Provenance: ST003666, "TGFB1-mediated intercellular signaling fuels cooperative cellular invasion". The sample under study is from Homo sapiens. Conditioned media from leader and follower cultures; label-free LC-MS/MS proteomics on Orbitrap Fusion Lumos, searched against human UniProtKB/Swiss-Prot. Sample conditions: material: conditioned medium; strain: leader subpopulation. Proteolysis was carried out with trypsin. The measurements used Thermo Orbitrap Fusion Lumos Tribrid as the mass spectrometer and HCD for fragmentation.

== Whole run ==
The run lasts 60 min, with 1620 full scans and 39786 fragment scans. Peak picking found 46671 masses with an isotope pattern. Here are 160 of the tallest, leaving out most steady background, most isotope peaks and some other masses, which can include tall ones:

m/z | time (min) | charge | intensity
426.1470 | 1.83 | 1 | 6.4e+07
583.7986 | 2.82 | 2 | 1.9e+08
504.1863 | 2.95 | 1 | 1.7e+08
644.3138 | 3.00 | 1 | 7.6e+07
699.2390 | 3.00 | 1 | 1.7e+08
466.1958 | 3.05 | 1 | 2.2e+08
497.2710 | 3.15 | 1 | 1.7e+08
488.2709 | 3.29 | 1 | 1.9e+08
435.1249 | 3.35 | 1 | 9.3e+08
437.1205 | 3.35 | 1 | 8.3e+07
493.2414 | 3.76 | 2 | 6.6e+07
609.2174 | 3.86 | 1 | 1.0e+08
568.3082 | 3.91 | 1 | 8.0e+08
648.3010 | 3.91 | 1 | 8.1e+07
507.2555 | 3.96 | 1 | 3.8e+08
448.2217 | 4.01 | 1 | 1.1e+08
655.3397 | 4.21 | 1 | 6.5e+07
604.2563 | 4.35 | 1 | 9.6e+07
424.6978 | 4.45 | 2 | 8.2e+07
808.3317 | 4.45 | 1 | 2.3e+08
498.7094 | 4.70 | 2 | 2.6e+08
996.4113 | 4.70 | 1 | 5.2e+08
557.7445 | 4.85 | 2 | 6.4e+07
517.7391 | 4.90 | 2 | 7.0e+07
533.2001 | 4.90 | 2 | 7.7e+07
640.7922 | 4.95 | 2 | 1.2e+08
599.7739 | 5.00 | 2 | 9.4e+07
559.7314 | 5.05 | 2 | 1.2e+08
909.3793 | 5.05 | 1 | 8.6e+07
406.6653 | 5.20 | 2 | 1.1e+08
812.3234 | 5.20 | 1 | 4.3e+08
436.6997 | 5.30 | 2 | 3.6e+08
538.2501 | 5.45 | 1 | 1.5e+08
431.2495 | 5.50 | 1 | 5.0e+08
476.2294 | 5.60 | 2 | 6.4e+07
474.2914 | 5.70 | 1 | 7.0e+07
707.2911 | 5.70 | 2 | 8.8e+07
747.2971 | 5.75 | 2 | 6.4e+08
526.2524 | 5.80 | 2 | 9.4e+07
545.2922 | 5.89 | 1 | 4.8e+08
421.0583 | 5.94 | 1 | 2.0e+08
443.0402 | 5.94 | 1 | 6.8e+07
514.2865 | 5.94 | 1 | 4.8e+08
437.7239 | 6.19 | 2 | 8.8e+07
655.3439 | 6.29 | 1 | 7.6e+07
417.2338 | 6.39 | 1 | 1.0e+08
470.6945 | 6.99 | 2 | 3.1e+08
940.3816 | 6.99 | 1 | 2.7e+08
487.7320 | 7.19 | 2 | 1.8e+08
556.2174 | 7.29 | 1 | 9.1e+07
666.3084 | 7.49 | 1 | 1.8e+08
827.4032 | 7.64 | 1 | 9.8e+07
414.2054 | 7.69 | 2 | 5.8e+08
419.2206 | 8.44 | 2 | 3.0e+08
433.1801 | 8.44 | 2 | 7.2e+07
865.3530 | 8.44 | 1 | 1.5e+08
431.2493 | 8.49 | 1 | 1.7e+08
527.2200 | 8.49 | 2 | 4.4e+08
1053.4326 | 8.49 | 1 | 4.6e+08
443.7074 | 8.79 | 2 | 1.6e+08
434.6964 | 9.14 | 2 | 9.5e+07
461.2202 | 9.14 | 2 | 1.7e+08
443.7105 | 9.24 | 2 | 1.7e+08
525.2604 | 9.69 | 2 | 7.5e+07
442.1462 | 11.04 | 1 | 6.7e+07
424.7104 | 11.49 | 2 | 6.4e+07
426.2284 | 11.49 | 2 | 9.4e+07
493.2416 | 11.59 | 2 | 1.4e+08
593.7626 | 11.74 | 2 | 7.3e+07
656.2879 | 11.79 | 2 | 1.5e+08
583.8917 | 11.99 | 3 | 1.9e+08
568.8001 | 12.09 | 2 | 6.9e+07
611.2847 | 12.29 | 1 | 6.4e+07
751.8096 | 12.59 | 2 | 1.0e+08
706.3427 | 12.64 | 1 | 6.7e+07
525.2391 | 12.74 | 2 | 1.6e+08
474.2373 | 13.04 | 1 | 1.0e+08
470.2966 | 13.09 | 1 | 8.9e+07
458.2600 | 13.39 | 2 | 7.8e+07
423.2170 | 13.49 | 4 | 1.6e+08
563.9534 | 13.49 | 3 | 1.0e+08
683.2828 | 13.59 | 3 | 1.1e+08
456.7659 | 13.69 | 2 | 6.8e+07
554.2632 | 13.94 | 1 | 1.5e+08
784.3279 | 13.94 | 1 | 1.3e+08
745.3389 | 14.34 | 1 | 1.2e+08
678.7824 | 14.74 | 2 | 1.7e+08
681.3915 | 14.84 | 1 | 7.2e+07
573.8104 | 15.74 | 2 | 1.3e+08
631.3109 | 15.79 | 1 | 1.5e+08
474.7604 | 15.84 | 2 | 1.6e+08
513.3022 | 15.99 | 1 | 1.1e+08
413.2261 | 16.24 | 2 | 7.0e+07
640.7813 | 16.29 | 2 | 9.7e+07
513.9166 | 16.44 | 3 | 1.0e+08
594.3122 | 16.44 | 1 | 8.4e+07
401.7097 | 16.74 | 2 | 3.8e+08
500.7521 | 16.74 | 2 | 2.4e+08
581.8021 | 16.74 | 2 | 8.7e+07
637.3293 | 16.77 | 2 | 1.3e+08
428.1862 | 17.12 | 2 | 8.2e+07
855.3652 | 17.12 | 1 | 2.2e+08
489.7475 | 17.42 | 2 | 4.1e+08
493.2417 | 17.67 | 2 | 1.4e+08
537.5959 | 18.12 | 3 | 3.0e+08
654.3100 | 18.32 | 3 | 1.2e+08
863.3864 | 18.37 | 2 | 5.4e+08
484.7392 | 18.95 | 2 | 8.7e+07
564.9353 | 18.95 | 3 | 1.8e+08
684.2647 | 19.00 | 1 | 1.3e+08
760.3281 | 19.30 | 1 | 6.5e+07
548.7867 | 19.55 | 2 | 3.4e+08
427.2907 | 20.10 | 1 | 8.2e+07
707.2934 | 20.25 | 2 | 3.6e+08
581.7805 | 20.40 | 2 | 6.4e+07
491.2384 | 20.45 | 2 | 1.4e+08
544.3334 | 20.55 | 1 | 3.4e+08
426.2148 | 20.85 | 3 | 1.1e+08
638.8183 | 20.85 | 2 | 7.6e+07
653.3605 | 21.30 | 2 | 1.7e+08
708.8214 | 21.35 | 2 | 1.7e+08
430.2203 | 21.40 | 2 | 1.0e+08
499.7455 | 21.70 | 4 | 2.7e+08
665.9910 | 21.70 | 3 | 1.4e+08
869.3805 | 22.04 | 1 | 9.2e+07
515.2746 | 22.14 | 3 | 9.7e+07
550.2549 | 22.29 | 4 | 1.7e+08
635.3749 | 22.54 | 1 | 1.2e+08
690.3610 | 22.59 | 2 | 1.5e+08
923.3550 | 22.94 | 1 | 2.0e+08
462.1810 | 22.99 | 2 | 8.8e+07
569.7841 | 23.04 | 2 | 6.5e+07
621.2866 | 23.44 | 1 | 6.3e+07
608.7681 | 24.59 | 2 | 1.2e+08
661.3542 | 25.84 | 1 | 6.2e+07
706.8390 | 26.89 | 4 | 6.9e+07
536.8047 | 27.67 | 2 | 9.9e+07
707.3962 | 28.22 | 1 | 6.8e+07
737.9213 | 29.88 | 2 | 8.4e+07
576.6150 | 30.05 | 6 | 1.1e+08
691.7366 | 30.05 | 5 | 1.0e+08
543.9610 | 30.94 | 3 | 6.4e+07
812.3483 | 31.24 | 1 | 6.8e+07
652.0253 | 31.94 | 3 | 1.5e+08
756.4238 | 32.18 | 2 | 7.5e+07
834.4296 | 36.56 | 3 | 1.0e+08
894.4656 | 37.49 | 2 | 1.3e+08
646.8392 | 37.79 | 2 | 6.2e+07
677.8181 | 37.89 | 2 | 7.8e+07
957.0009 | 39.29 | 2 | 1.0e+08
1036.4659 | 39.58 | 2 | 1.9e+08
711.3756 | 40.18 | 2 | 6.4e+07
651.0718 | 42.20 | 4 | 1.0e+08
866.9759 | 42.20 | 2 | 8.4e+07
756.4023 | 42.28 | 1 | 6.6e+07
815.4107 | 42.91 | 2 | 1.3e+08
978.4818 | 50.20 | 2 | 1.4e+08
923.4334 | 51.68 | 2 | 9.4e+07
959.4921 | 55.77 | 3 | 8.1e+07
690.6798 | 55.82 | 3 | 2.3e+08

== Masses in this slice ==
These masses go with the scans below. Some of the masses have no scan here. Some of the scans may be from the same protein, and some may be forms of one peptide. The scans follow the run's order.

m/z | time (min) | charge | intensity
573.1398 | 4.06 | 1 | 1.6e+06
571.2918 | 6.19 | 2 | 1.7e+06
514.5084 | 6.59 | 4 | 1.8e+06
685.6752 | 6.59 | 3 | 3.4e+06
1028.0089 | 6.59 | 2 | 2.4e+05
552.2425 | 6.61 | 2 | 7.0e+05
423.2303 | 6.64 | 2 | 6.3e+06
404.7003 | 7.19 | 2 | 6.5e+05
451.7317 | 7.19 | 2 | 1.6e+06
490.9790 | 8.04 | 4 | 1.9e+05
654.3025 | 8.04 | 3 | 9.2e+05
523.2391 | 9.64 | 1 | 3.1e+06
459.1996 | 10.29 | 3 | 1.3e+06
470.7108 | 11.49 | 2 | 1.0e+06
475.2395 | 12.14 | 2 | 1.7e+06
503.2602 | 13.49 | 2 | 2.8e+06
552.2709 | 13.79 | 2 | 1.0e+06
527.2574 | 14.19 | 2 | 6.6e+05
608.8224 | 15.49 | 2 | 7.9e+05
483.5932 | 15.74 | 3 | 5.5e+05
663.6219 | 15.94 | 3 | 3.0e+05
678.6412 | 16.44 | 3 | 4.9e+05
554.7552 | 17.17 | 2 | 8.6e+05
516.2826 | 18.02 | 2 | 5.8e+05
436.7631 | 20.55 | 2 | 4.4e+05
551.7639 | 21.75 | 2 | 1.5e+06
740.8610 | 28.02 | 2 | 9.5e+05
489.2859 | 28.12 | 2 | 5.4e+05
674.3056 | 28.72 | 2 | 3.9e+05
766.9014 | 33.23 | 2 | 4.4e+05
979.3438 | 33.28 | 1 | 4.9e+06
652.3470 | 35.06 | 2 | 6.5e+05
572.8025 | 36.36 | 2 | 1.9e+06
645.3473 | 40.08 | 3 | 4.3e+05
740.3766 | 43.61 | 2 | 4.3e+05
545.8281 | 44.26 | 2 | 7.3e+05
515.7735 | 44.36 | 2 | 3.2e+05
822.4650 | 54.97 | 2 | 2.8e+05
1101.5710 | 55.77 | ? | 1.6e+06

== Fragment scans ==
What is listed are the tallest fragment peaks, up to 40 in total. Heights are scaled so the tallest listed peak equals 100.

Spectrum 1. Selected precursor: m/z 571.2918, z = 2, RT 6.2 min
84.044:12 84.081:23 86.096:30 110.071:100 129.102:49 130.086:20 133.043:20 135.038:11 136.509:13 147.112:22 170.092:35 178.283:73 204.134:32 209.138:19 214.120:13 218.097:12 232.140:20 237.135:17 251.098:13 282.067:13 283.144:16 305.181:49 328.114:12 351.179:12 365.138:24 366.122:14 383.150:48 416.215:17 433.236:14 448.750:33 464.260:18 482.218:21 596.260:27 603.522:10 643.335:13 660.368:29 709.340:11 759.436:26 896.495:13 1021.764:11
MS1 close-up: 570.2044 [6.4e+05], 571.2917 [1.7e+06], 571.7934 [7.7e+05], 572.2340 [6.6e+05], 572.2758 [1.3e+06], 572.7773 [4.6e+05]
Proposed peptide: NMHVNIQTGK
Reliability: 0.99
Alternative assignments: none in contention
Protein: Amyloid beta precursor like protein 2 (APLP2, Q06481)
Fragment matches: 84.044: imm(Q-NH3), 84.081: imm(K-NH3), 86.096: imm(L/I), 110.071: imm(H), 129.102: y1-H2O, 130.086: y1-NH3, 147.112: y1, 204.134: y2, 209.138: internal-HV-CO, 214.120: internal-VN, 218.097: a2, 237.135: internal-HV, 305.181: y3, 351.179: internal-HVN, 365.138: b3-H2O, 366.122: b3-NH3, 383.150: b3, 416.215: y4-NH3, 433.236: y4, 448.750: y8++, 464.260: internal-HVNI, 482.218: b4, 596.260: b5, 643.335: y6-NH3, 660.368: y6, 709.340: b6, 759.436: y7, 896.495: y8

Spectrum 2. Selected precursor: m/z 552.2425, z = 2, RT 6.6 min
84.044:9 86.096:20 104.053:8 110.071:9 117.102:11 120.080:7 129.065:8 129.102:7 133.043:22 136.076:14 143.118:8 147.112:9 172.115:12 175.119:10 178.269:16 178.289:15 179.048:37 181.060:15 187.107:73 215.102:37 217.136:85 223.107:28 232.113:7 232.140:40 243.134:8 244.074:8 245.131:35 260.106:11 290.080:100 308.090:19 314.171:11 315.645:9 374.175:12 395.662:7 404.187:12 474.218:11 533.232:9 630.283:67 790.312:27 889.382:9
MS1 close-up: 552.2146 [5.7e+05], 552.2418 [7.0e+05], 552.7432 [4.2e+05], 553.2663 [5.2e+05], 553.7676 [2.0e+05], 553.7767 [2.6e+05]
Proposed peptide: DVVC(+57.02)PEGDGR
Reliability: 0.99
Alternative assignments: none in contention
Protein: Protease 1 (P15636, Achromobacter lyticus), a common contaminant
Fragment matches: 84.044: imm(E-H2O), 133.043: imm(C(cam)), 175.119: y1, 187.107: a2, 215.102: b2, 232.140: y2, 314.171: b3, 315.645: y6++, 395.662: y7++, 404.187: y4, 533.232: y5, 630.283: y6, 790.312: y7, 889.382: y8

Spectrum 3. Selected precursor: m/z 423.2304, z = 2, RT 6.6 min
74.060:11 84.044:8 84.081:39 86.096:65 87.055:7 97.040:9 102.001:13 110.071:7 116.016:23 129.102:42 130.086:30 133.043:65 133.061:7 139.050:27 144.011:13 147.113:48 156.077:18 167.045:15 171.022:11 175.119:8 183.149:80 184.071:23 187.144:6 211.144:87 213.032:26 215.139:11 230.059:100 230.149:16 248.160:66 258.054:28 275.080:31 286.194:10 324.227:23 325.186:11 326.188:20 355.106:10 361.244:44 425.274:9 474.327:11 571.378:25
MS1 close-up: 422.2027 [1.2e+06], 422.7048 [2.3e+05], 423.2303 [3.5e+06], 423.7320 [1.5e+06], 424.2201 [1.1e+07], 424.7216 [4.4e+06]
Proposed peptide: C(+57.02)NPIITK
Reliability: 0.99
Alternative assignments: none in contention
Protein: Heat shock cognate 71 kDa protein (HSPA8, P11142) (or a close relative)
Fragment matches: 74.060: imm(T), 84.081: imm(K-NH3), 86.096: imm(L/I), 87.055: imm(N), 129.102: y1-H2O, 130.086: y1-NH3, 133.043: a1, 147.113: y1, 183.149: internal-PI-CO, 187.144: internal-IT-CO, 211.144: internal-PI, 215.139: internal-IT, 230.149: y2-H2O, 248.160: y2, 258.054: b2-NH3, 275.080: b2, 286.194: y5++, 324.227: internal-PII, 325.186: internal-NPI, 355.106: b3-NH3, 361.244: y3, 425.274: internal-PIIT, 474.327: y4, 571.378: y5

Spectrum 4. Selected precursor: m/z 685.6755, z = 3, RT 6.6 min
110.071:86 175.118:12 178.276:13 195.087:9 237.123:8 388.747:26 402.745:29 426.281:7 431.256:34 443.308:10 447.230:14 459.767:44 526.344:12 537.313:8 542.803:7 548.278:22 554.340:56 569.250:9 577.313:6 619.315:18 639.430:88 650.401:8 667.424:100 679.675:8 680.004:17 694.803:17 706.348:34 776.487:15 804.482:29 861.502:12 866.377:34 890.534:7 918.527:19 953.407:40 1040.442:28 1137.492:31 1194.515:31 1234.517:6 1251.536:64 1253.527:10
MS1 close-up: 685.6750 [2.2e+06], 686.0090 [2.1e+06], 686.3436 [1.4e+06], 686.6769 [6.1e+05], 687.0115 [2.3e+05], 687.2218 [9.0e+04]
Proposed peptide: RVLGQLHGGPSSC(+57.02)SATGTNR
Reliability: 0.99
Alternative assignments: none in contention
Protein: Protease 1 (P15636, Achromobacter lyticus), a common contaminant
Fragment matches: 110.071: imm(H), 175.118: y1, 195.087: internal-HG, 402.745: b7++, 426.281: b4, 431.256: b8++, 447.230: y4, 459.767: b9++, 526.344: a5, 537.313: b5-NH3, 542.803: b11-H2O++, 548.278: y5, 554.340: b5, 569.250: y11++, 619.315: y6, 639.430: a6, 650.401: b6-NH3, 667.424: b6, 679.675: parent-H2O+++, 680.004: parent-NH3+++, 694.803: y14++, 706.348: y7, 776.487: a7, 804.482: b7, 861.502: b8, 866.377: y8, 890.534: a9, 918.527: b9, 953.407: y9, 1040.442: y10, 1137.492: y11, 1194.515: y12, 1234.517: y13-NH3, 1251.536: y13

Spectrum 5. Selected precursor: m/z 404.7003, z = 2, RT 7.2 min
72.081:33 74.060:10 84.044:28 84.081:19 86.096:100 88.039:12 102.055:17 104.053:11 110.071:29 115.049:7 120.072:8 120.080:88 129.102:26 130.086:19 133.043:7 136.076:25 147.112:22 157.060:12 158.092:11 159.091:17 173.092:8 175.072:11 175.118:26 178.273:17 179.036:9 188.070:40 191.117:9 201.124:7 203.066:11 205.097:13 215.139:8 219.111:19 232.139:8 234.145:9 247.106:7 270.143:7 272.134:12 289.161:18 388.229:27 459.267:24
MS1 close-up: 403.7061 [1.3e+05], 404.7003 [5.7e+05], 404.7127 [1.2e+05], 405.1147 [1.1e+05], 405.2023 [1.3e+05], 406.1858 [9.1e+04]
Proposed peptide: SDFAVGGR
Reliability: 0.99
Alternative assignments: none in contention
Protein: Laminin subunit gamma-1 (LAMC1, P11047)
Fragment matches: 72.081: imm(V), 88.039: imm(D), 120.080: imm(F), 158.092: y1-NH3, 175.072: a2, 175.118: y1, 203.066: b2, 232.139: y2, 272.134: y3-NH3, 289.161: y3, 388.229: y4, 459.267: y5

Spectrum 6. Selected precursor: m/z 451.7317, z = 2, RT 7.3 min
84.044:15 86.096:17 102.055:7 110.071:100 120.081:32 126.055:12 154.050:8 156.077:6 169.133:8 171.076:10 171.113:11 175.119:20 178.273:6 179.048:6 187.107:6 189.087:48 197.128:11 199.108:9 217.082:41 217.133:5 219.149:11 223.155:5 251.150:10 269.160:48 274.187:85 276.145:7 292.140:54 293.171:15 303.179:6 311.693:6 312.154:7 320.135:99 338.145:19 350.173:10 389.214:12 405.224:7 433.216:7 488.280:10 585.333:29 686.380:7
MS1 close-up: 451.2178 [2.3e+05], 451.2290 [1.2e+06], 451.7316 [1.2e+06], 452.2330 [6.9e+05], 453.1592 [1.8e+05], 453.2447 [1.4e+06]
Proposed peptide: SETPVDVR
Reliability: 0.99
Alternative assignments: none in contention
Protein: Amyloid beta precursor like protein 2 (APLP2, Q06481)
Fragment matches: 84.044: imm(E-H2O), 102.055: imm(E), 175.119: y1, 189.087: a2, 217.082: b2, 274.187: y2, 293.171: y5++, 312.154: internal-PVD, 389.214: y3, 488.280: y4, 585.333: y5, 686.380: y6

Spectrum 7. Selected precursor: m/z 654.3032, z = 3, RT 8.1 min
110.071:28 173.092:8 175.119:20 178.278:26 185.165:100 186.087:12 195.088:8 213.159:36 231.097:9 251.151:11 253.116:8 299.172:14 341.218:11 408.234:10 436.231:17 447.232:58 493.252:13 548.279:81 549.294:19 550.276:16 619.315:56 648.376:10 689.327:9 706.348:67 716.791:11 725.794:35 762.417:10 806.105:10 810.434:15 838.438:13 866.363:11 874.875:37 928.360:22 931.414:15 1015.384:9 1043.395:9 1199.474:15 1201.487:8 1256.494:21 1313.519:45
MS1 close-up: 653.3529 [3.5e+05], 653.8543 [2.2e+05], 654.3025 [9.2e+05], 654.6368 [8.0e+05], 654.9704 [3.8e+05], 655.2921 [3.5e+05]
Relative to scan 4, the neutral mass is about 94.12 Da lighter. Shared peaks include that scan's y1, y4, y5, y6 and y7.
Proposed peptide: VLGQLHGGPSSC(+119.00)SATGTNR
Reliability: 0.90
Alternative assignments: none in contention
Protein: Protease 1 (P15636, Achromobacter lyticus), a common contaminant
Fragment matches: 110.071: imm(H), 173.092: internal-AT, 175.119: y1, 185.165: a2, 186.087: internal-GQ, 195.088: internal-HG, 213.159: b2, 251.151: internal-LH, 299.172: internal-LGQ, 436.231: internal-GQLH, 447.232: y4, 548.279: y5, 619.315: y6, 648.376: b6, 689.327: y7-NH3, 706.348: y7, 716.791: y14-H2O++, 725.794: y14++, 762.417: b8, 866.363: y17-NH3++, 874.875: y17++, 928.360: y8, 931.414: y18++, 1015.384: y9, 1199.474: y11, 1256.494: y12, 1313.519: y13

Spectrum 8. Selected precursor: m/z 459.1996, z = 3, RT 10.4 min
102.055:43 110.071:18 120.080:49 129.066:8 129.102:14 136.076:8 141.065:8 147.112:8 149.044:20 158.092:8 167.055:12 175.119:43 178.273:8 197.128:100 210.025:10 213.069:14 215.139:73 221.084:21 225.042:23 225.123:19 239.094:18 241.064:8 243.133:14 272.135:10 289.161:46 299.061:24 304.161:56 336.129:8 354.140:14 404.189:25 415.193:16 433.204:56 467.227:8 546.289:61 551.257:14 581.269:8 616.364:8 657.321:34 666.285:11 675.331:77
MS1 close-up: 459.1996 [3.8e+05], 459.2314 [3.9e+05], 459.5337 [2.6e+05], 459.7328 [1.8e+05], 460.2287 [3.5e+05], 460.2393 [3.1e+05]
Proposed peptide: DTHLGGEDFDNR
Reliability: 0.99
Alternative assignments: none in contention
Protein: Heat shock cognate 71 kDa protein (HSPA8, P11142) (or a close relative)
Fragment matches: 102.055: imm(E), 110.071: imm(H), 120.080: imm(F), 158.092: y1-NH3, 175.119: y1, 272.135: y2-NH3, 289.161: y2, 336.129: b3-H2O, 354.140: b3, 404.189: y3, 467.227: b4, 551.257: y4, 581.269: b6, 666.285: y5

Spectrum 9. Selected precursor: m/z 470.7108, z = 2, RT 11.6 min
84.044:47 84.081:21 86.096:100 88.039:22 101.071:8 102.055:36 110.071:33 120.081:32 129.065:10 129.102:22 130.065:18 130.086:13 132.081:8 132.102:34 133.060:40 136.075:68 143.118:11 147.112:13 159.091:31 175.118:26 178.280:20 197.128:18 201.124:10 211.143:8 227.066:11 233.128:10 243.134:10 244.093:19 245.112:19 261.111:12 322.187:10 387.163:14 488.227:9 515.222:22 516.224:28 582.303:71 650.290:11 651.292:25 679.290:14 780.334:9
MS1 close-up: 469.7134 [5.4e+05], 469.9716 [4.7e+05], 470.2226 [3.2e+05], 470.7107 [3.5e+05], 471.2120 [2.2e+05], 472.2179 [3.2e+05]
Proposed peptide: DQDPYFR
Reliability: 0.95
Alternative assignments: none in contention
Protein: Tryptophan--tRNA ligase, cytoplasmic (WARS1, P23381)
Fragment matches: 84.044: imm(Q-NH3), 88.039: a1, 101.071: imm(Q), 120.081: imm(F), 136.075: imm(Y), 175.118: y1, 227.066: b2-NH3, 244.093: b2, 322.187: y2, 582.303: y4

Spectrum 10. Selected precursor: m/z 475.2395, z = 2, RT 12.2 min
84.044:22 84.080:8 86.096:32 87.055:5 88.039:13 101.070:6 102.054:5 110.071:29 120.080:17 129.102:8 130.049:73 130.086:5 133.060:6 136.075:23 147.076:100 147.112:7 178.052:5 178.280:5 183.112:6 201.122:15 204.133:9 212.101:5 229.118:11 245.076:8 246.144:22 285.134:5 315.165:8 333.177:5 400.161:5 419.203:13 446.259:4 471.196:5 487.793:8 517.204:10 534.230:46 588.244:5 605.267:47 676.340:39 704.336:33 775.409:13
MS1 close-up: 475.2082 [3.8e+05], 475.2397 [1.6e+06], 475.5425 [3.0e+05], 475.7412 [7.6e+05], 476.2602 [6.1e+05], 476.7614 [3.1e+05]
Proposed peptide: RFDDAVVQ
Reliability: 0.99
Alternative assignments: none in contention
Protein: Heat shock cognate 71 kDa protein (HSPA8, P11142)
Fragment matches: 84.044: imm(Q-NH3), 88.039: imm(D), 101.070: imm(Q), 120.080: imm(F), 130.049: y1-NH3, 147.076: y1, 229.118: y2-NH3, 246.144: y2, 419.203: b3, 517.204: b4-NH3, 534.230: b4, 588.244: b5-NH3, 605.267: b5, 676.340: a6, 704.336: b6

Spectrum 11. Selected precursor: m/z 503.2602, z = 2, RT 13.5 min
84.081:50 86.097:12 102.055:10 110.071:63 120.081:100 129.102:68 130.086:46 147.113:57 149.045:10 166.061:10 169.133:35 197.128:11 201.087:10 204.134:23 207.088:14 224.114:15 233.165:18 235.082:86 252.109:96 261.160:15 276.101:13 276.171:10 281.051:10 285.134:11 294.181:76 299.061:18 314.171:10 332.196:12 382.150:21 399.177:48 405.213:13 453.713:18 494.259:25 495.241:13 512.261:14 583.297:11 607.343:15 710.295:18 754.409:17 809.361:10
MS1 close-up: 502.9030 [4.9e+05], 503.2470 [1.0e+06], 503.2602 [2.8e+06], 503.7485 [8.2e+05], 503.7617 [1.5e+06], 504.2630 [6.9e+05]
Proposed peptide: NHFIAEFK
Reliability: 0.99
Alternative assignments: none in contention
Protein: Heat shock cognate 71 kDa protein (HSPA8, P11142)
Fragment matches: 84.081: imm(K-NH3), 86.097: imm(L/I), 102.055: imm(E), 110.071: imm(H), 120.081: imm(F), 129.102: y1-H2O, 130.086: y1-NH3, 147.113: y1, 201.087: internal-AE, 224.114: a2, 233.165: internal-FI-CO, 235.082: b2-NH3, 252.109: b2, 261.160: internal-FI, 276.171: y2-H2O, 285.134: internal-HF, 294.181: y2, 314.171: internal-IAE, 332.196: internal-FIA, 382.150: b3-NH3, 399.177: b3, 405.213: y3-H2O, 494.259: y4, 512.261: b4, 583.297: b5, 607.343: y5, 754.409: y6

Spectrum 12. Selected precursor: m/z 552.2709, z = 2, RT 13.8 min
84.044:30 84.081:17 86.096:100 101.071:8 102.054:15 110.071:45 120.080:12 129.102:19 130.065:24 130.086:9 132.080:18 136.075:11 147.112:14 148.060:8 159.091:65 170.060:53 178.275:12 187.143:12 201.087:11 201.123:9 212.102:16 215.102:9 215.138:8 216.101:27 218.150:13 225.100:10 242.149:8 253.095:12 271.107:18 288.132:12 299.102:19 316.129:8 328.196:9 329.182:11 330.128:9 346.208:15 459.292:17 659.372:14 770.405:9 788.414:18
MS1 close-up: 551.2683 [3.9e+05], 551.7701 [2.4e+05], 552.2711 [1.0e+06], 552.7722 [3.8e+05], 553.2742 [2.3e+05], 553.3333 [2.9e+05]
Proposed peptide: WEEAELQAK
Reliability: 0.99
Alternative assignments: none in contention
Protein: Amyloid beta precursor like protein 2 (APLP2, Q06481)
Fragment matches: 84.044: imm(E-H2O), 84.081: imm(K-NH3), 86.096: imm(L/I), 101.071: imm(Q), 102.054: imm(E), 129.102: y1-H2O, 130.086: y1-NH3, 147.112: y1, 159.091: imm(W), 201.087: internal-EA, 201.123: y2-NH3, 218.150: y2, 242.149: internal-LQ, 288.132: a2, 316.129: b2, 328.196: y3-H2O, 329.182: y3-NH3, 330.128: internal-EEA, 346.208: y3, 459.292: y4, 659.372: y6, 770.405: y7-H2O, 788.414: y7

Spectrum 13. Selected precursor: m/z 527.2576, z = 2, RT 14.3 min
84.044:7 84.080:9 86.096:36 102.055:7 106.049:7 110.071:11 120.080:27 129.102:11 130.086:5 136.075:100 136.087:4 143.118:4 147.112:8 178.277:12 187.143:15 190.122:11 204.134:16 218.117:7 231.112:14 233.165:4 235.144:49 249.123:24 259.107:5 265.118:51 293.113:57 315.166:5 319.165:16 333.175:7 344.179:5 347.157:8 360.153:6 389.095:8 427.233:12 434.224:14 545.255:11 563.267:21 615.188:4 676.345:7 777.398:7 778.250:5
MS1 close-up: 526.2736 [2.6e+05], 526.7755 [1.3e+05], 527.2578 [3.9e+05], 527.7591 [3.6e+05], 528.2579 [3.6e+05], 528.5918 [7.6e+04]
Proposed peptide: EFTIETEGK
Reliability: 0.99
Alternative assignments: none in contention
Protein: Glycine--tRNA ligase (GARS1, P41250)
Fragment matches: 84.044: imm(E-H2O), 84.080: imm(K-NH3), 86.096: imm(L/I), 102.055: a1, 120.080: imm(F), 129.102: y1-H2O, 130.086: y1-NH3, 147.112: y1, 204.134: y2, 249.123: a2, 259.107: b2-H2O, 315.166: y3-H2O, 333.175: y3, 344.179: internal-TIE, 360.153: b3-H2O, 434.224: y4, 545.255: y5-H2O, 563.267: y5, 676.345: y6, 777.398: y7

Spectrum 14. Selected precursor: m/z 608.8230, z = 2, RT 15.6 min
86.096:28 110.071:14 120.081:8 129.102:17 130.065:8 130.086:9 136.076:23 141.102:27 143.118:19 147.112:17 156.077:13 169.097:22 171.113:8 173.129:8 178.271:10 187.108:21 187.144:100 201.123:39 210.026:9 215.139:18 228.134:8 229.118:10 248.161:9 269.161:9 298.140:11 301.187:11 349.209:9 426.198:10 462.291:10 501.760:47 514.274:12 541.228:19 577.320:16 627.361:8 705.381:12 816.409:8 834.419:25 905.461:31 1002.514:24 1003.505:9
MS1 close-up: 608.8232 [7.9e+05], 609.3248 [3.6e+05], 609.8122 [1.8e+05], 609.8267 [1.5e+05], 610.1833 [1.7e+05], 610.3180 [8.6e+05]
Proposed peptide: TLPAEQDLTTK
Reliability: 0.99
Alternative assignments: none in contention
Protein: Proteasome subunit alpha type-1 (PSMA1, P25786)
Fragment matches: 86.096: imm(L/I), 129.102: y1-H2O, 130.086: y1-NH3, 141.102: internal-PA-CO, 147.112: y1, 169.097: internal-PA, 187.144: a2, 201.123: internal-DL-CO, 215.139: b2, 229.118: internal-DL, 248.161: y2, 298.140: internal-PAE, 349.209: y3, 426.198: internal-PAEQ, 462.291: y4, 501.760: y9++, 541.228: internal-PAEQD, 577.320: y5, 705.381: y6, 816.409: y7-H2O, 834.419: y7, 905.461: y8, 1002.514: y9

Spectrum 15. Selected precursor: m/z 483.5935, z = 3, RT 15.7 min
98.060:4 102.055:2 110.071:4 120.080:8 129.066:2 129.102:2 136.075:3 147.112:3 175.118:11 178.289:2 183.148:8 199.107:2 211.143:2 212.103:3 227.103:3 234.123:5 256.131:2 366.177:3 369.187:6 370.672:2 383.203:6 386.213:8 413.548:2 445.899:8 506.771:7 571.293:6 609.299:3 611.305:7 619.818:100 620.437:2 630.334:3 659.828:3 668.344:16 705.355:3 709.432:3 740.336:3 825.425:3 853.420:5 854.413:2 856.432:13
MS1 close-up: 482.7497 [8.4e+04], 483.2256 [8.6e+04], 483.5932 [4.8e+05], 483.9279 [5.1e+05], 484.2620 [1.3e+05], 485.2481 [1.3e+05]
Proposed peptide: IPPERPEMLPNR
Reliability: 0.99
Alternative assignments: none in contention
Protein: SH3 domain-containing kinase-binding protein 1 (SH3KBP1, Q96B97)
Fragment matches: 102.055: imm(E), 175.118: y1, 183.148: a2, 199.107: internal-PE-CO, 211.143: b2, 212.103: internal-PN, 227.103: internal-PE, 369.187: y3-NH3, 383.203: internal-PER, 386.213: y3, 413.548: y10+++, 445.899: y11+++, 506.771: y8++, 571.293: y9++, 609.299: internal-PERPE, 611.305: y10-NH3++, 619.818: y10++, 630.334: y5, 659.828: y11-NH3++, 668.344: y11++, 740.336: internal-PERPEM, 856.432: y7

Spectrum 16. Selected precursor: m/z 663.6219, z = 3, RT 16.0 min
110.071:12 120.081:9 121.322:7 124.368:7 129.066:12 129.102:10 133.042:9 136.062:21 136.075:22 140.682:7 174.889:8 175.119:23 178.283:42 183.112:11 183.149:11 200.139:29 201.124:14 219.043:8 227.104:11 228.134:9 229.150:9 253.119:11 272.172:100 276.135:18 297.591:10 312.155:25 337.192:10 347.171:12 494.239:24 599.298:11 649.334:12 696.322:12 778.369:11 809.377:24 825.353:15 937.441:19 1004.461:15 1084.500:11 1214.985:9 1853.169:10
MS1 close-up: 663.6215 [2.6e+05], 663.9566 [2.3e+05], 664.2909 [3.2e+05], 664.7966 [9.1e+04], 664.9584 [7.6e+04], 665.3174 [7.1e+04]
Proposed peptide: KPEDPEEC(+57.02)PEEVYDPR
Reliability: 0.90
Alternative assignments: none in contention
Protein: PSME3-interacting protein (PSME3IP1, Q9GZU8)
Fragment matches: 133.042: imm(C(cam)), 136.075: imm(Y), 175.119: y1, 227.104: b4-NH3++, 272.172: y2, 337.192: b3-H2O, 649.334: y5, 696.322: b6, 778.369: y6, 825.353: b7, 1004.461: y8

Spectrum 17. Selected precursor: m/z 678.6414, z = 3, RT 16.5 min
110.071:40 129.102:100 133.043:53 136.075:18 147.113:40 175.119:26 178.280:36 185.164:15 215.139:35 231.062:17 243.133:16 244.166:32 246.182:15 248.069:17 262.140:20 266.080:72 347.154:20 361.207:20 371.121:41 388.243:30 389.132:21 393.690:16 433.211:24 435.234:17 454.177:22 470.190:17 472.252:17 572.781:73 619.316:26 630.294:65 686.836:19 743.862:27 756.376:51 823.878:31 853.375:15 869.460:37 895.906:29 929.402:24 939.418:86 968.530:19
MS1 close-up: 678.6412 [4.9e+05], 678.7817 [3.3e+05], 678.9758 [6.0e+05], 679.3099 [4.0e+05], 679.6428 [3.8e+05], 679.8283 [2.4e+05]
Proposed peptide: GVSGSC(+57.02)NIDVVC(+57.02)PEGDGRR
Reliability: 0.99
Alternative assignments: none in contention
Protein: Protease 1 (P15636, Achromobacter lyticus), a common contaminant
Fragment matches: 129.102: a2, 133.043: imm(C(cam)), 175.119: y1, 243.133: y4-H2O++, 248.069: internal-SC(+57.02), 388.243: y3, 393.690: y7++, 572.781: y10++, 630.294: y11++, 686.836: y12++, 743.862: y13++, 823.878: y14++, 895.906: y16++, 929.402: y8-NH3, 939.418: y17++

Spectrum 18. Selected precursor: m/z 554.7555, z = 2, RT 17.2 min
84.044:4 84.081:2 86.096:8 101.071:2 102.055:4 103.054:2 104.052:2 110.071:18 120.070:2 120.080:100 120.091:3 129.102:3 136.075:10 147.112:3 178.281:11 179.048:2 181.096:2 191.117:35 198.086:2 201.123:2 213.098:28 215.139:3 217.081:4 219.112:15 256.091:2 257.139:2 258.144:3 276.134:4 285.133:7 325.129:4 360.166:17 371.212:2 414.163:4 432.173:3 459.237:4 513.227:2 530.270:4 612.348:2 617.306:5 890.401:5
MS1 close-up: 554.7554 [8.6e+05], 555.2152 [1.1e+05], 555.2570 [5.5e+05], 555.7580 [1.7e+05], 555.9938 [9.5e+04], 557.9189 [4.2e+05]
Proposed peptide: FAGSESAVFHG
Reliability: 0.99
Alternative assignments: none in contention
Protein: Integrin alpha-3 (ITGA3, P26006)
Fragment matches: 84.044: imm(E-H2O), 102.055: imm(E), 110.071: imm(H), 120.080: imm(F), 191.117: a2, 213.098: y2, 217.081: internal-SE, 219.112: b2, 257.139: internal-FH-CO, 258.144: internal-SAV, 276.134: b3, 285.133: internal-FH, 360.166: y3, 459.237: y4, 530.270: y5, 617.306: y6, 890.401: y9

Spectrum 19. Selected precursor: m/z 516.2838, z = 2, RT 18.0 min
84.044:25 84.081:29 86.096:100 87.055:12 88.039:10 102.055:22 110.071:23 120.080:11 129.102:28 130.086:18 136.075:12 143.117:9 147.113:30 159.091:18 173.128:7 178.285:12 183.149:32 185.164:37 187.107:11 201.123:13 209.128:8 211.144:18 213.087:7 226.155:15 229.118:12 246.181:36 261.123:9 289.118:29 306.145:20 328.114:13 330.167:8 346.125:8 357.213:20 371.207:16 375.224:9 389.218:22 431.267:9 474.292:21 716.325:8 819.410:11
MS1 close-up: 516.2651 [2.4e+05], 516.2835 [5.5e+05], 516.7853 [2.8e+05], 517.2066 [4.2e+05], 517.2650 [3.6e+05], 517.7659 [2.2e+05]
Proposed peptide: VIDETLDVK
Reliability: 0.99
Alternative assignments: none in contention
Protein: Amyloid beta precursor like protein 2 (APLP2, Q06481)
Fragment matches: 84.044: imm(E-H2O), 84.081: imm(K-NH3), 86.096: imm(L/I), 88.039: imm(D), 102.055: imm(E), 129.102: y1-H2O, 130.086: y1-NH3, 147.113: y1, 185.164: a2, 246.181: y2, 328.114: internal-DET-H2O, 330.167: internal-TLD, 346.125: internal-DET, 474.292: y4, 819.410: y7

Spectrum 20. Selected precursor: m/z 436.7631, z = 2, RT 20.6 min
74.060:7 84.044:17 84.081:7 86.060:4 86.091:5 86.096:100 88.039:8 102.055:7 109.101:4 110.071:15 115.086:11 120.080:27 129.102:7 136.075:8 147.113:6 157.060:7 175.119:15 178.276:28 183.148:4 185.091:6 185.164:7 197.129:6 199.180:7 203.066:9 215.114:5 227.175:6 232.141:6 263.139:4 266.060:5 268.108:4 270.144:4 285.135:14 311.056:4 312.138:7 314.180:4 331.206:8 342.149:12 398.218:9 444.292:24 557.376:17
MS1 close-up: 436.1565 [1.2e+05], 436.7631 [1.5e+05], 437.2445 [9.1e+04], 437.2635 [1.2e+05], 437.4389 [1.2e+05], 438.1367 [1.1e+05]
Proposed peptide: SDIIIVGR
Reliability: 0.99
Alternative assignments: none in contention
Protein: Uridine 5'-monophosphate synthase (UMPS, P11172)
Fragment matches: 86.096: imm(L/I), 88.039: imm(D), 175.119: y1, 199.180: internal-II-CO, 203.066: b2, 215.114: y2-NH3, 227.175: internal-II, 232.141: y2, 314.180: y3-NH3, 331.206: y3, 444.292: y4, 557.376: y5

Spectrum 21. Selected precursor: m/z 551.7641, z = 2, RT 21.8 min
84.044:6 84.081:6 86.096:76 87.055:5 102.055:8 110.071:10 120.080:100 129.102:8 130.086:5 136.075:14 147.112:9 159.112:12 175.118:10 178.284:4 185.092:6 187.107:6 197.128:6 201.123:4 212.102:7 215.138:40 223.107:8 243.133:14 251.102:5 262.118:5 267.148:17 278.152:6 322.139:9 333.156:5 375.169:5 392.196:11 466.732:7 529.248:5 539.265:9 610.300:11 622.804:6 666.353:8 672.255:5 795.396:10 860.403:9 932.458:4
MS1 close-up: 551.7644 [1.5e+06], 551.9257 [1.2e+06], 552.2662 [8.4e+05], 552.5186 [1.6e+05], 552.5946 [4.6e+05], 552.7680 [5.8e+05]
Proposed peptide: LESYAFNMK
Reliability: 0.99
Alternative assignments: none in contention
Protein: Heat shock cognate 71 kDa protein (HSPA8, P11142) (or a close relative)
Fragment matches: 84.044: imm(E-H2O), 84.081: imm(K-NH3), 86.096: imm(L/I), 87.055: imm(N), 102.055: imm(E), 120.080: imm(F), 129.102: y1-H2O, 130.086: y1-NH3, 136.075: imm(Y), 147.112: y1, 215.138: a2, 223.107: internal-SY-CO, 243.133: b2, 251.102: internal-SY, 262.118: internal-FN, 278.152: y2, 322.139: internal-SYA, 333.156: internal-AFN, 375.169: y3-NH3, 392.196: y3, 539.265: y4, 610.300: y5

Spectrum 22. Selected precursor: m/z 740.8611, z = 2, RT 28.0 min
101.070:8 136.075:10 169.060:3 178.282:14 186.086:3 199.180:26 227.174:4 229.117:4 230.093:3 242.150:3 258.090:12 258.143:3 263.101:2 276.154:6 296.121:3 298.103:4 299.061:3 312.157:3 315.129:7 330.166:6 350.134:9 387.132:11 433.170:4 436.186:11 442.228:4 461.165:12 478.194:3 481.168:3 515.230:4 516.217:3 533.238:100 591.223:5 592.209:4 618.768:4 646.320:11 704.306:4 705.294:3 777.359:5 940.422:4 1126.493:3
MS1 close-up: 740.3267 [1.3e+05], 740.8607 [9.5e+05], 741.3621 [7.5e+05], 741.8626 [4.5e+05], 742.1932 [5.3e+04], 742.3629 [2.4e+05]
Proposed peptide: LIQGEYMIPC(+57.02)EK
Reliability: 0.99
Alternative assignments: none in contention
Protein: Cathepsin D (CTSD, P07339)
Fragment matches: 101.070: imm(Q), 136.075: imm(Y), 186.086: internal-QG, 199.180: a2, 227.174: b2, 230.093: internal-PC(+57.02)-CO, 242.150: internal-IQ, 258.090: internal-PC(+57.02), 258.143: y2-H2O, 276.154: y2, 315.129: internal-QGE, 350.134: internal-GEY, 387.132: internal-PC(+57.02)E, 436.186: y3, 478.194: internal-QGEY, 515.230: y4-H2O, 533.238: y4, 618.768: y10-H2O++, 646.320: y5, 777.359: y6, 940.422: y7, 1126.493: y9

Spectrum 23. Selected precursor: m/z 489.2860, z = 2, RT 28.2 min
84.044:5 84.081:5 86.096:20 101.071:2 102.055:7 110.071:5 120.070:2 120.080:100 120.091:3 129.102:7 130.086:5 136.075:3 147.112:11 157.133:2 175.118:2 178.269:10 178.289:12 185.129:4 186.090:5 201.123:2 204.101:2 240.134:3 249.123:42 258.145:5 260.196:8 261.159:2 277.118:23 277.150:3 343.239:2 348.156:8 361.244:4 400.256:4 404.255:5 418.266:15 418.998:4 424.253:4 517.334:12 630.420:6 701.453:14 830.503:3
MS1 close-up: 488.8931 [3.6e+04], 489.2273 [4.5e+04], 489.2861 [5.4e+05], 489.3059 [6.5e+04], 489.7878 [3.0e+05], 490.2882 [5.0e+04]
Proposed peptide: FEALVGTLK
Reliability: 0.99
Alternative assignments: none in contention
Protein: Costars family protein ABRACL (ABRACL, Q9P1F3)
Fragment matches: 84.044: imm(E-H2O), 84.081: imm(K-NH3), 86.096: imm(L/I), 102.055: imm(E), 120.080: imm(F), 129.102: y1-H2O, 130.086: y1-NH3, 147.112: y1, 157.133: internal-AL-CO, 185.129: internal-AL, 201.123: y4-NH3++, 240.134: internal-VGT-H2O, 249.123: a2, 258.145: internal-VGT, 260.196: y2, 277.118: b2, 348.156: b3, 361.244: y3, 400.256: y4-H2O, 418.266: y4, 517.334: y5, 630.420: y6, 701.453: y7, 830.503: y8

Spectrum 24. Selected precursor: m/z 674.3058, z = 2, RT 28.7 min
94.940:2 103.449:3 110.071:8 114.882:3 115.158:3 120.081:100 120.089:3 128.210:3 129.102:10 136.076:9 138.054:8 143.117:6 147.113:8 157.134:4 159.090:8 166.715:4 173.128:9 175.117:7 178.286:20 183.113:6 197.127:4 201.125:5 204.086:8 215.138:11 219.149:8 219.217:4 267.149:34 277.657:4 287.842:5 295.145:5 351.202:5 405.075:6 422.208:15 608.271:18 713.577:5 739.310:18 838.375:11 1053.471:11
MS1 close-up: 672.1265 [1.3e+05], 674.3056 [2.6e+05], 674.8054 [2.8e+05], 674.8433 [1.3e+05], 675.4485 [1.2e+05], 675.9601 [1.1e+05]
Proposed peptide: FFGGTVMGESGMK
Reliability: 0.99
Alternative assignments: none in contention
Protein: Integrin alpha-3 (ITGA3, P26006)
Fragment matches: 120.081: imm(F), 129.102: y1-H2O, 147.113: y1, 173.128: internal-TV-CO, 183.113: internal-TV-H2O, 201.125: internal-TV, 267.149: a2, 295.145: b2, 422.208: y4, 608.271: y6, 739.310: y7, 838.375: y8, 1053.471: y11

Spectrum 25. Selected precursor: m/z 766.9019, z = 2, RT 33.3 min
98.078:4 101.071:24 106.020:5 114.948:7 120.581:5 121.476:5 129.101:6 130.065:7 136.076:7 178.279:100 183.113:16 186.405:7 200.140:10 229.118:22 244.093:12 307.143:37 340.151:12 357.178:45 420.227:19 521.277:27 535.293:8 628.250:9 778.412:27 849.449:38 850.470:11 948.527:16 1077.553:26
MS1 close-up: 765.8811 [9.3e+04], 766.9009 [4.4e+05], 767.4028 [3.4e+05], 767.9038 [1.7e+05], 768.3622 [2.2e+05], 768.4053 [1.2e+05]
Proposed peptide: LDQVEVASGLTLC(+57.02)K
Reliability: 0.99
Alternative assignments: none in contention
Protein: Cathepsin D (CTSD, P07339)
Fragment matches: 101.071: imm(Q), 129.101: y1-H2O, 229.118: b2, 244.093: internal-DQ, 307.143: y2, 340.151: b3-NH3, 357.178: b3, 420.227: y3, 521.277: y4, 778.412: y7, 849.449: y8, 948.527: y9, 1077.553: y10

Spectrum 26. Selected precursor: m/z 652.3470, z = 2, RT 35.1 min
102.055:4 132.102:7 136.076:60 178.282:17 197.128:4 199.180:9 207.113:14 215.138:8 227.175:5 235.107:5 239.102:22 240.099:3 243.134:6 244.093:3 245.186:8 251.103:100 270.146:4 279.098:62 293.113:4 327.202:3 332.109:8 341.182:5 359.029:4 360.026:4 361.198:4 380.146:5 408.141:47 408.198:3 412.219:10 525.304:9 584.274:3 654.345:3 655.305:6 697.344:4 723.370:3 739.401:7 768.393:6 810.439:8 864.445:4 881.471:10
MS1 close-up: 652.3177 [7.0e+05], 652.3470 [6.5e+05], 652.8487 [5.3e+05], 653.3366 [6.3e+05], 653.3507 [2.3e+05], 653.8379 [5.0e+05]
Proposed peptide: IINEPTAAAIAYG
Reliability: 0.85
Alternative assignments: none in contention
Protein: Heat shock cognate 71 kDa protein (HSPA8, P11142) (or a close relative)
Fragment matches: 102.055: imm(E), 136.076: imm(Y), 199.180: a2, 227.175: b2, 239.102: y2, 270.146: internal-PTA, 327.202: internal-AAAI, 341.182: internal-PTAA, 412.219: internal-PTAAA, 525.304: internal-PTAAAI, 739.401: b7, 810.439: b8, 864.445: b9-NH3, 881.471: b9

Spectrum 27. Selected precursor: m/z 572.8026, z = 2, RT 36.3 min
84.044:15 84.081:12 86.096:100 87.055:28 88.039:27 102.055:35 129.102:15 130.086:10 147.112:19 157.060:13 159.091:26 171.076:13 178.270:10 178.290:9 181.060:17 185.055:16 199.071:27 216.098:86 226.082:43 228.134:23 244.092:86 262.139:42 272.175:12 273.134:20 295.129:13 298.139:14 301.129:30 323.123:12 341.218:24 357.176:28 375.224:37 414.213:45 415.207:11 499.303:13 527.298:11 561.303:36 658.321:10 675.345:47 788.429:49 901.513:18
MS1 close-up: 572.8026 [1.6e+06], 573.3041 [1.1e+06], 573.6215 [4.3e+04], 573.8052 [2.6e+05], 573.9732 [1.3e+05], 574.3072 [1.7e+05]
Proposed peptide: NEIINWLDK
Reliability: 0.99
Alternative assignments: none in contention
Protein: Heat shock cognate 71 kDa protein (HSPA8, P11142)
Fragment matches: 84.044: imm(E-H2O), 84.081: imm(K-NH3), 86.096: imm(L/I), 87.055: a1, 88.039: imm(D), 102.055: imm(E), 129.102: y1-H2O, 130.086: y1-NH3, 147.112: y1, 159.091: imm(W), 216.098: a2, 226.082: b2-H2O, 228.134: internal-IN, 244.092: b2, 262.139: y2, 273.134: internal-NW-CO, 301.129: internal-NW, 341.218: internal-IIN, 357.176: b3, 375.224: y3, 414.213: internal-INW, 527.298: internal-IINW, 561.303: y4, 658.321: y5-NH3, 675.345: y5, 788.429: y6, 901.513: y7

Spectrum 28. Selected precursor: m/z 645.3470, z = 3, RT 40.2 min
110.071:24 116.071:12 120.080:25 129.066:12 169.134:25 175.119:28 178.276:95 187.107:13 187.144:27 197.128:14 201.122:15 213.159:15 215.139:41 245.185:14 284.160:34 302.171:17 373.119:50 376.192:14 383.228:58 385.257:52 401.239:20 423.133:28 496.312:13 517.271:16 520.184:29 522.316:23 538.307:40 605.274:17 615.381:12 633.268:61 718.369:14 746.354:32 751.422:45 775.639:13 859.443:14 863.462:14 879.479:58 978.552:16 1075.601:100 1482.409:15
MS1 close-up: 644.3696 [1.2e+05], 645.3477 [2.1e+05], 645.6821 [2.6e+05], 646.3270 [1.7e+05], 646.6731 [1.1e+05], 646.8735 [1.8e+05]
Proposed peptide: IPC(+57.02)DFLIPVQTQHPIR
Reliability: 0.99
Alternative assignments: none in contention
Protein: Glucose-6-phosphate isomerase (GPI, P06744)
Fragment matches: 110.071: imm(H), 120.080: imm(F), 169.134: internal-PV-CO, 175.119: y1, 197.128: internal-PV, 373.119: internal-PC(+57.02)D, 385.257: y3, 423.133: internal-C(+57.02)DF, 520.184: internal-PC(+57.02)DF, 522.316: y4, 538.307: y9++, 605.274: a5, 633.268: b5, 746.354: b6, 751.422: y6, 859.443: b7, 879.479: y7, 978.552: y8, 1075.601: y9

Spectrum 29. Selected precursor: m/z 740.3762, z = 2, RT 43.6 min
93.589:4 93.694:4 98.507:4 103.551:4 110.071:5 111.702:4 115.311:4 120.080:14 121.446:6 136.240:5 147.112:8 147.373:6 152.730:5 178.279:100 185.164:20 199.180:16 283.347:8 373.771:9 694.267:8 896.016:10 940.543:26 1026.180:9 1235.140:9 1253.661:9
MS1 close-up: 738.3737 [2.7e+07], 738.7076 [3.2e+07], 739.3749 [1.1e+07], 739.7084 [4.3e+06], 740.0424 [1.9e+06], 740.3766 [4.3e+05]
Proposed peptide: no reliable match

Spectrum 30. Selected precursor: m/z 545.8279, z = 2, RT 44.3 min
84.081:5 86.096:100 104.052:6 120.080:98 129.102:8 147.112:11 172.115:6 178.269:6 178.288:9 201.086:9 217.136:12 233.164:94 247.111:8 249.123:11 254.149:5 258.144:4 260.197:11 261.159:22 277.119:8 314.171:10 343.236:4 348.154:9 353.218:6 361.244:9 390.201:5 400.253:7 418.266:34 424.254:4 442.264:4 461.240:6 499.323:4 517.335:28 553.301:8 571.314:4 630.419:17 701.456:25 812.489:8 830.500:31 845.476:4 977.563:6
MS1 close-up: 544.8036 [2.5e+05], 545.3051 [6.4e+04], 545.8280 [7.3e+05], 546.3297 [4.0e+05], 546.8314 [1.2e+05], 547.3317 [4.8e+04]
Compared with scan 23, this peptide measures about 113.08 Da heavier. Recurring here: scan 23's y1, y2, y3, y4, y5, y6, y7 and y8. Moved by the same mass: that scan's b2 to 390.201 (b3 here), b3 to 461.240 (b4 here).
Proposed peptide: LFEALVGTLK
Reliability: 0.99
Alternative assignments: none in contention
Protein: Costars family protein ABRACL (ABRACL, Q9P1F3)
Fragment matches: 84.081: imm(K-NH3), 86.096: imm(L/I), 120.080: imm(F), 129.102: y1-H2O, 147.112: y1, 201.086: internal-EA, 233.164: a2, 249.123: internal-FE-CO, 258.144: internal-VGT, 260.197: y2, 261.159: b2, 277.119: internal-FE, 314.171: internal-EAL, 343.236: y3-H2O, 348.154: internal-FEA, 361.244: y3, 390.201: b3, 400.253: y4-H2O, 418.266: y4, 461.240: b4, 499.323: y5-H2O, 517.335: y5, 630.419: y6, 701.456: y7, 812.489: y8-H2O, 830.500: y8, 977.563: y9

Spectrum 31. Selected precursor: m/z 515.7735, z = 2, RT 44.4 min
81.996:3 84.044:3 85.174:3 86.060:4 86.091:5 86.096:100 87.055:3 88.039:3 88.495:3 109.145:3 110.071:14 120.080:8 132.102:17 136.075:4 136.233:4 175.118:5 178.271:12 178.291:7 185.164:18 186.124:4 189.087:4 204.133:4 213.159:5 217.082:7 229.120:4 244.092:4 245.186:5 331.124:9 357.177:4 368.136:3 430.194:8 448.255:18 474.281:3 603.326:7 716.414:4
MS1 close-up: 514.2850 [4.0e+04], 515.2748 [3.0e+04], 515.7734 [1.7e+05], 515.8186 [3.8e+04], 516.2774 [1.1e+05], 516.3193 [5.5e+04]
Proposed peptide: SENVQDLLL
Reliability: 0.98
Alternative assignments: none in contention
Protein: Heat shock cognate 71 kDa protein (HSPA8, P11142) (or a close relative)
Fragment matches: 84.044: imm(E-H2O), 86.096: imm(L/I), 87.055: imm(N), 88.039: imm(D), 132.102: y1, 189.087: a2, 217.082: b2, 229.120: internal-DL, 244.092: internal-EN, 245.186: y2, 331.124: b3, 357.177: internal-QDL, 430.194: b4

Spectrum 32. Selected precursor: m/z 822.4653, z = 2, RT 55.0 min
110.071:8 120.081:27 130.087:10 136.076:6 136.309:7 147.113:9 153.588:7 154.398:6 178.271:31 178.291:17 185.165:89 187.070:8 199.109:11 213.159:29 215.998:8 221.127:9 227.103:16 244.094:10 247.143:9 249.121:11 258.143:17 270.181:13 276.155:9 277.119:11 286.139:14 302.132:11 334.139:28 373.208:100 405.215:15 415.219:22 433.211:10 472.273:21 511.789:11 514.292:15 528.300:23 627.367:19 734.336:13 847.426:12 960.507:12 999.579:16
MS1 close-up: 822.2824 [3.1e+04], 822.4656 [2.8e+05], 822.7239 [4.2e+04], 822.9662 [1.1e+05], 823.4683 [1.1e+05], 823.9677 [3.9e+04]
Proposed peptide: LVGEFVSDVLLVPEK
Reliability: 0.99
Alternative assignments: none in contention
Protein: Amyloid beta precursor like protein 2 (APLP2, Q06481)
Fragment matches: 120.081: imm(F), 130.087: y1-NH3, 147.113: y1, 185.165: a2, 187.070: internal-GE, 199.109: internal-PE-CO, 213.159: b2, 227.103: internal-PE, 247.143: internal-FV, 249.121: internal-EF-CO, 258.143: y2-H2O, 270.181: b3, 276.155: y2, 277.119: internal-EF, 286.139: internal-VGE, 302.132: internal-VSD, 334.139: internal-GEF, 373.208: y3, 415.219: internal-SDVL, 433.211: internal-VGEF, 472.273: y4, 847.426: b8, 999.579: y9

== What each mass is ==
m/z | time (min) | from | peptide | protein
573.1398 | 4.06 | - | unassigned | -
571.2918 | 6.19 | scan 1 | NMHVNIQTGK | APLP2
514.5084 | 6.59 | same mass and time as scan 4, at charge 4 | RVLGQLHGGPSSC(+57.02)SATGTNR | Protease 1 (P15636) of Achromobacter lyticus, a contaminant
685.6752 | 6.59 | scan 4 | RVLGQLHGGPSSC(+57.02)SATGTNR | Protease 1 (P15636) of Achromobacter lyticus, a contaminant
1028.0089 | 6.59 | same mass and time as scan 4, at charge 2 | RVLGQLHGGPSSC(+57.02)SATGTNR | Protease 1 (P15636) of Achromobacter lyticus, a contaminant
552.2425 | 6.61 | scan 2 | DVVC(+57.02)PEGDGR | Protease 1 (P15636) of Achromobacter lyticus, a contaminant
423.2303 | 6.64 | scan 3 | C(+57.02)NPIITK | HSPA8 (or a close relative)
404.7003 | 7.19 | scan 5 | SDFAVGGR | LAMC1
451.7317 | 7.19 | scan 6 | SETPVDVR | APLP2
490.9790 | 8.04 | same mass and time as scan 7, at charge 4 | VLGQLHGGPSSC(+119.00)SATGTNR | Protease 1 (P15636) of Achromobacter lyticus, a contaminant
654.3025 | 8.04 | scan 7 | VLGQLHGGPSSC(+119.00)SATGTNR | Protease 1 (P15636) of Achromobacter lyticus, a contaminant
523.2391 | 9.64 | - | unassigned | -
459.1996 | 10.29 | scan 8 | DTHLGGEDFDNR | HSPA8 (or a close relative)
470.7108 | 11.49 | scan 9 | DQDPYFR | WARS1
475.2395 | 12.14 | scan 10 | RFDDAVVQ | HSPA8
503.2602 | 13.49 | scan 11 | NHFIAEFK | HSPA8
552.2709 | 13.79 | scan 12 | WEEAELQAK | APLP2
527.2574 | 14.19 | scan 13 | EFTIETEGK | GARS1
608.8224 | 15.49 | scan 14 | TLPAEQDLTTK | PSMA1
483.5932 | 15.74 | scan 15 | IPPERPEMLPNR | SH3KBP1
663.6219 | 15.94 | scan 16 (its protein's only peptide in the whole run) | KPEDPEEC(+57.02)PEEVYDPR | PSME3IP1 (rests on one peptide)
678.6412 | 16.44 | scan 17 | GVSGSC(+57.02)NIDVVC(+57.02)PEGDGRR | Protease 1 (P15636) of Achromobacter lyticus, a contaminant
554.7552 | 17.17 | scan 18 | FAGSESAVFHG | ITGA3
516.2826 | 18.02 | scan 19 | VIDETLDVK | APLP2
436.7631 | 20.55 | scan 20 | SDIIIVGR | UMPS
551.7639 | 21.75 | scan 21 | LESYAFNMK | HSPA8 (or a close relative)
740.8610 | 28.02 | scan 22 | LIQGEYMIPC(+57.02)EK | CTSD
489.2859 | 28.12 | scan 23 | FEALVGTLK | ABRACL
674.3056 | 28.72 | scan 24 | FFGGTVMGESGMK | ITGA3
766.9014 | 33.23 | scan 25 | LDQVEVASGLTLC(+57.02)K | CTSD
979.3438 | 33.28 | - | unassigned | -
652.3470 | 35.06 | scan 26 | IINEPTAAAIAYG | HSPA8 (or a close relative)
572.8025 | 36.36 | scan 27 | NEIINWLDK | HSPA8
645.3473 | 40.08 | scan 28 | IPC(+57.02)DFLIPVQTQHPIR | GPI
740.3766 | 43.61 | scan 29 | unassigned | -
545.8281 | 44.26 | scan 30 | LFEALVGTLK | ABRACL
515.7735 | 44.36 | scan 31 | SENVQDLLL | HSPA8 (or a close relative)
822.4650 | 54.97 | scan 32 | LVGEFVSDVLLVPEK | APLP2
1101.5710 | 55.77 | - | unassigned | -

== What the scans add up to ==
- Scans 1, 6, 12, 19 and 32: 5 peptides of Amyloid beta precursor like protein 2 (APLP2, Q06481). These scans cover residues 60-69, 134-148, 412-420, 580-587 and 654-662 of its 763 residues.
- Scans 2, 4, 7 and 17: 4 peptides of Protease 1 (P15636, Achromobacter lyticus), a common contaminant. These scans cover residues 206-224 and 409-428 of its 653 residues.
- Scans 3, 8, 10, 11, 21, 26, 27 and 31: 8 peptides of Heat shock cognate 71 kDa protein (HSPA8, P11142). These scans cover residues 77-84, 172-184, 225-236, 239-246, 385-393, 542-550, 575-583 and 603-609 of its 646 residues. 5 of the peptides could also come from a close relative.
- Scans 18 and 24: 2 peptides of Integrin alpha-3 (ITGA3, P26006). These scans cover residues 531-541 and 774-786 of its 1051 residues.
- Scans 22 and 25: 2 peptides of Cathepsin D (CTSD, P07339). These scans cover residues 274-287 and 320-331 of its 412 residues.
- Scans 23 and 30: 2 peptides of Costars family protein ABRACL (ABRACL, Q9P1F3). These scans cover residues 42-51 of its 81 residues.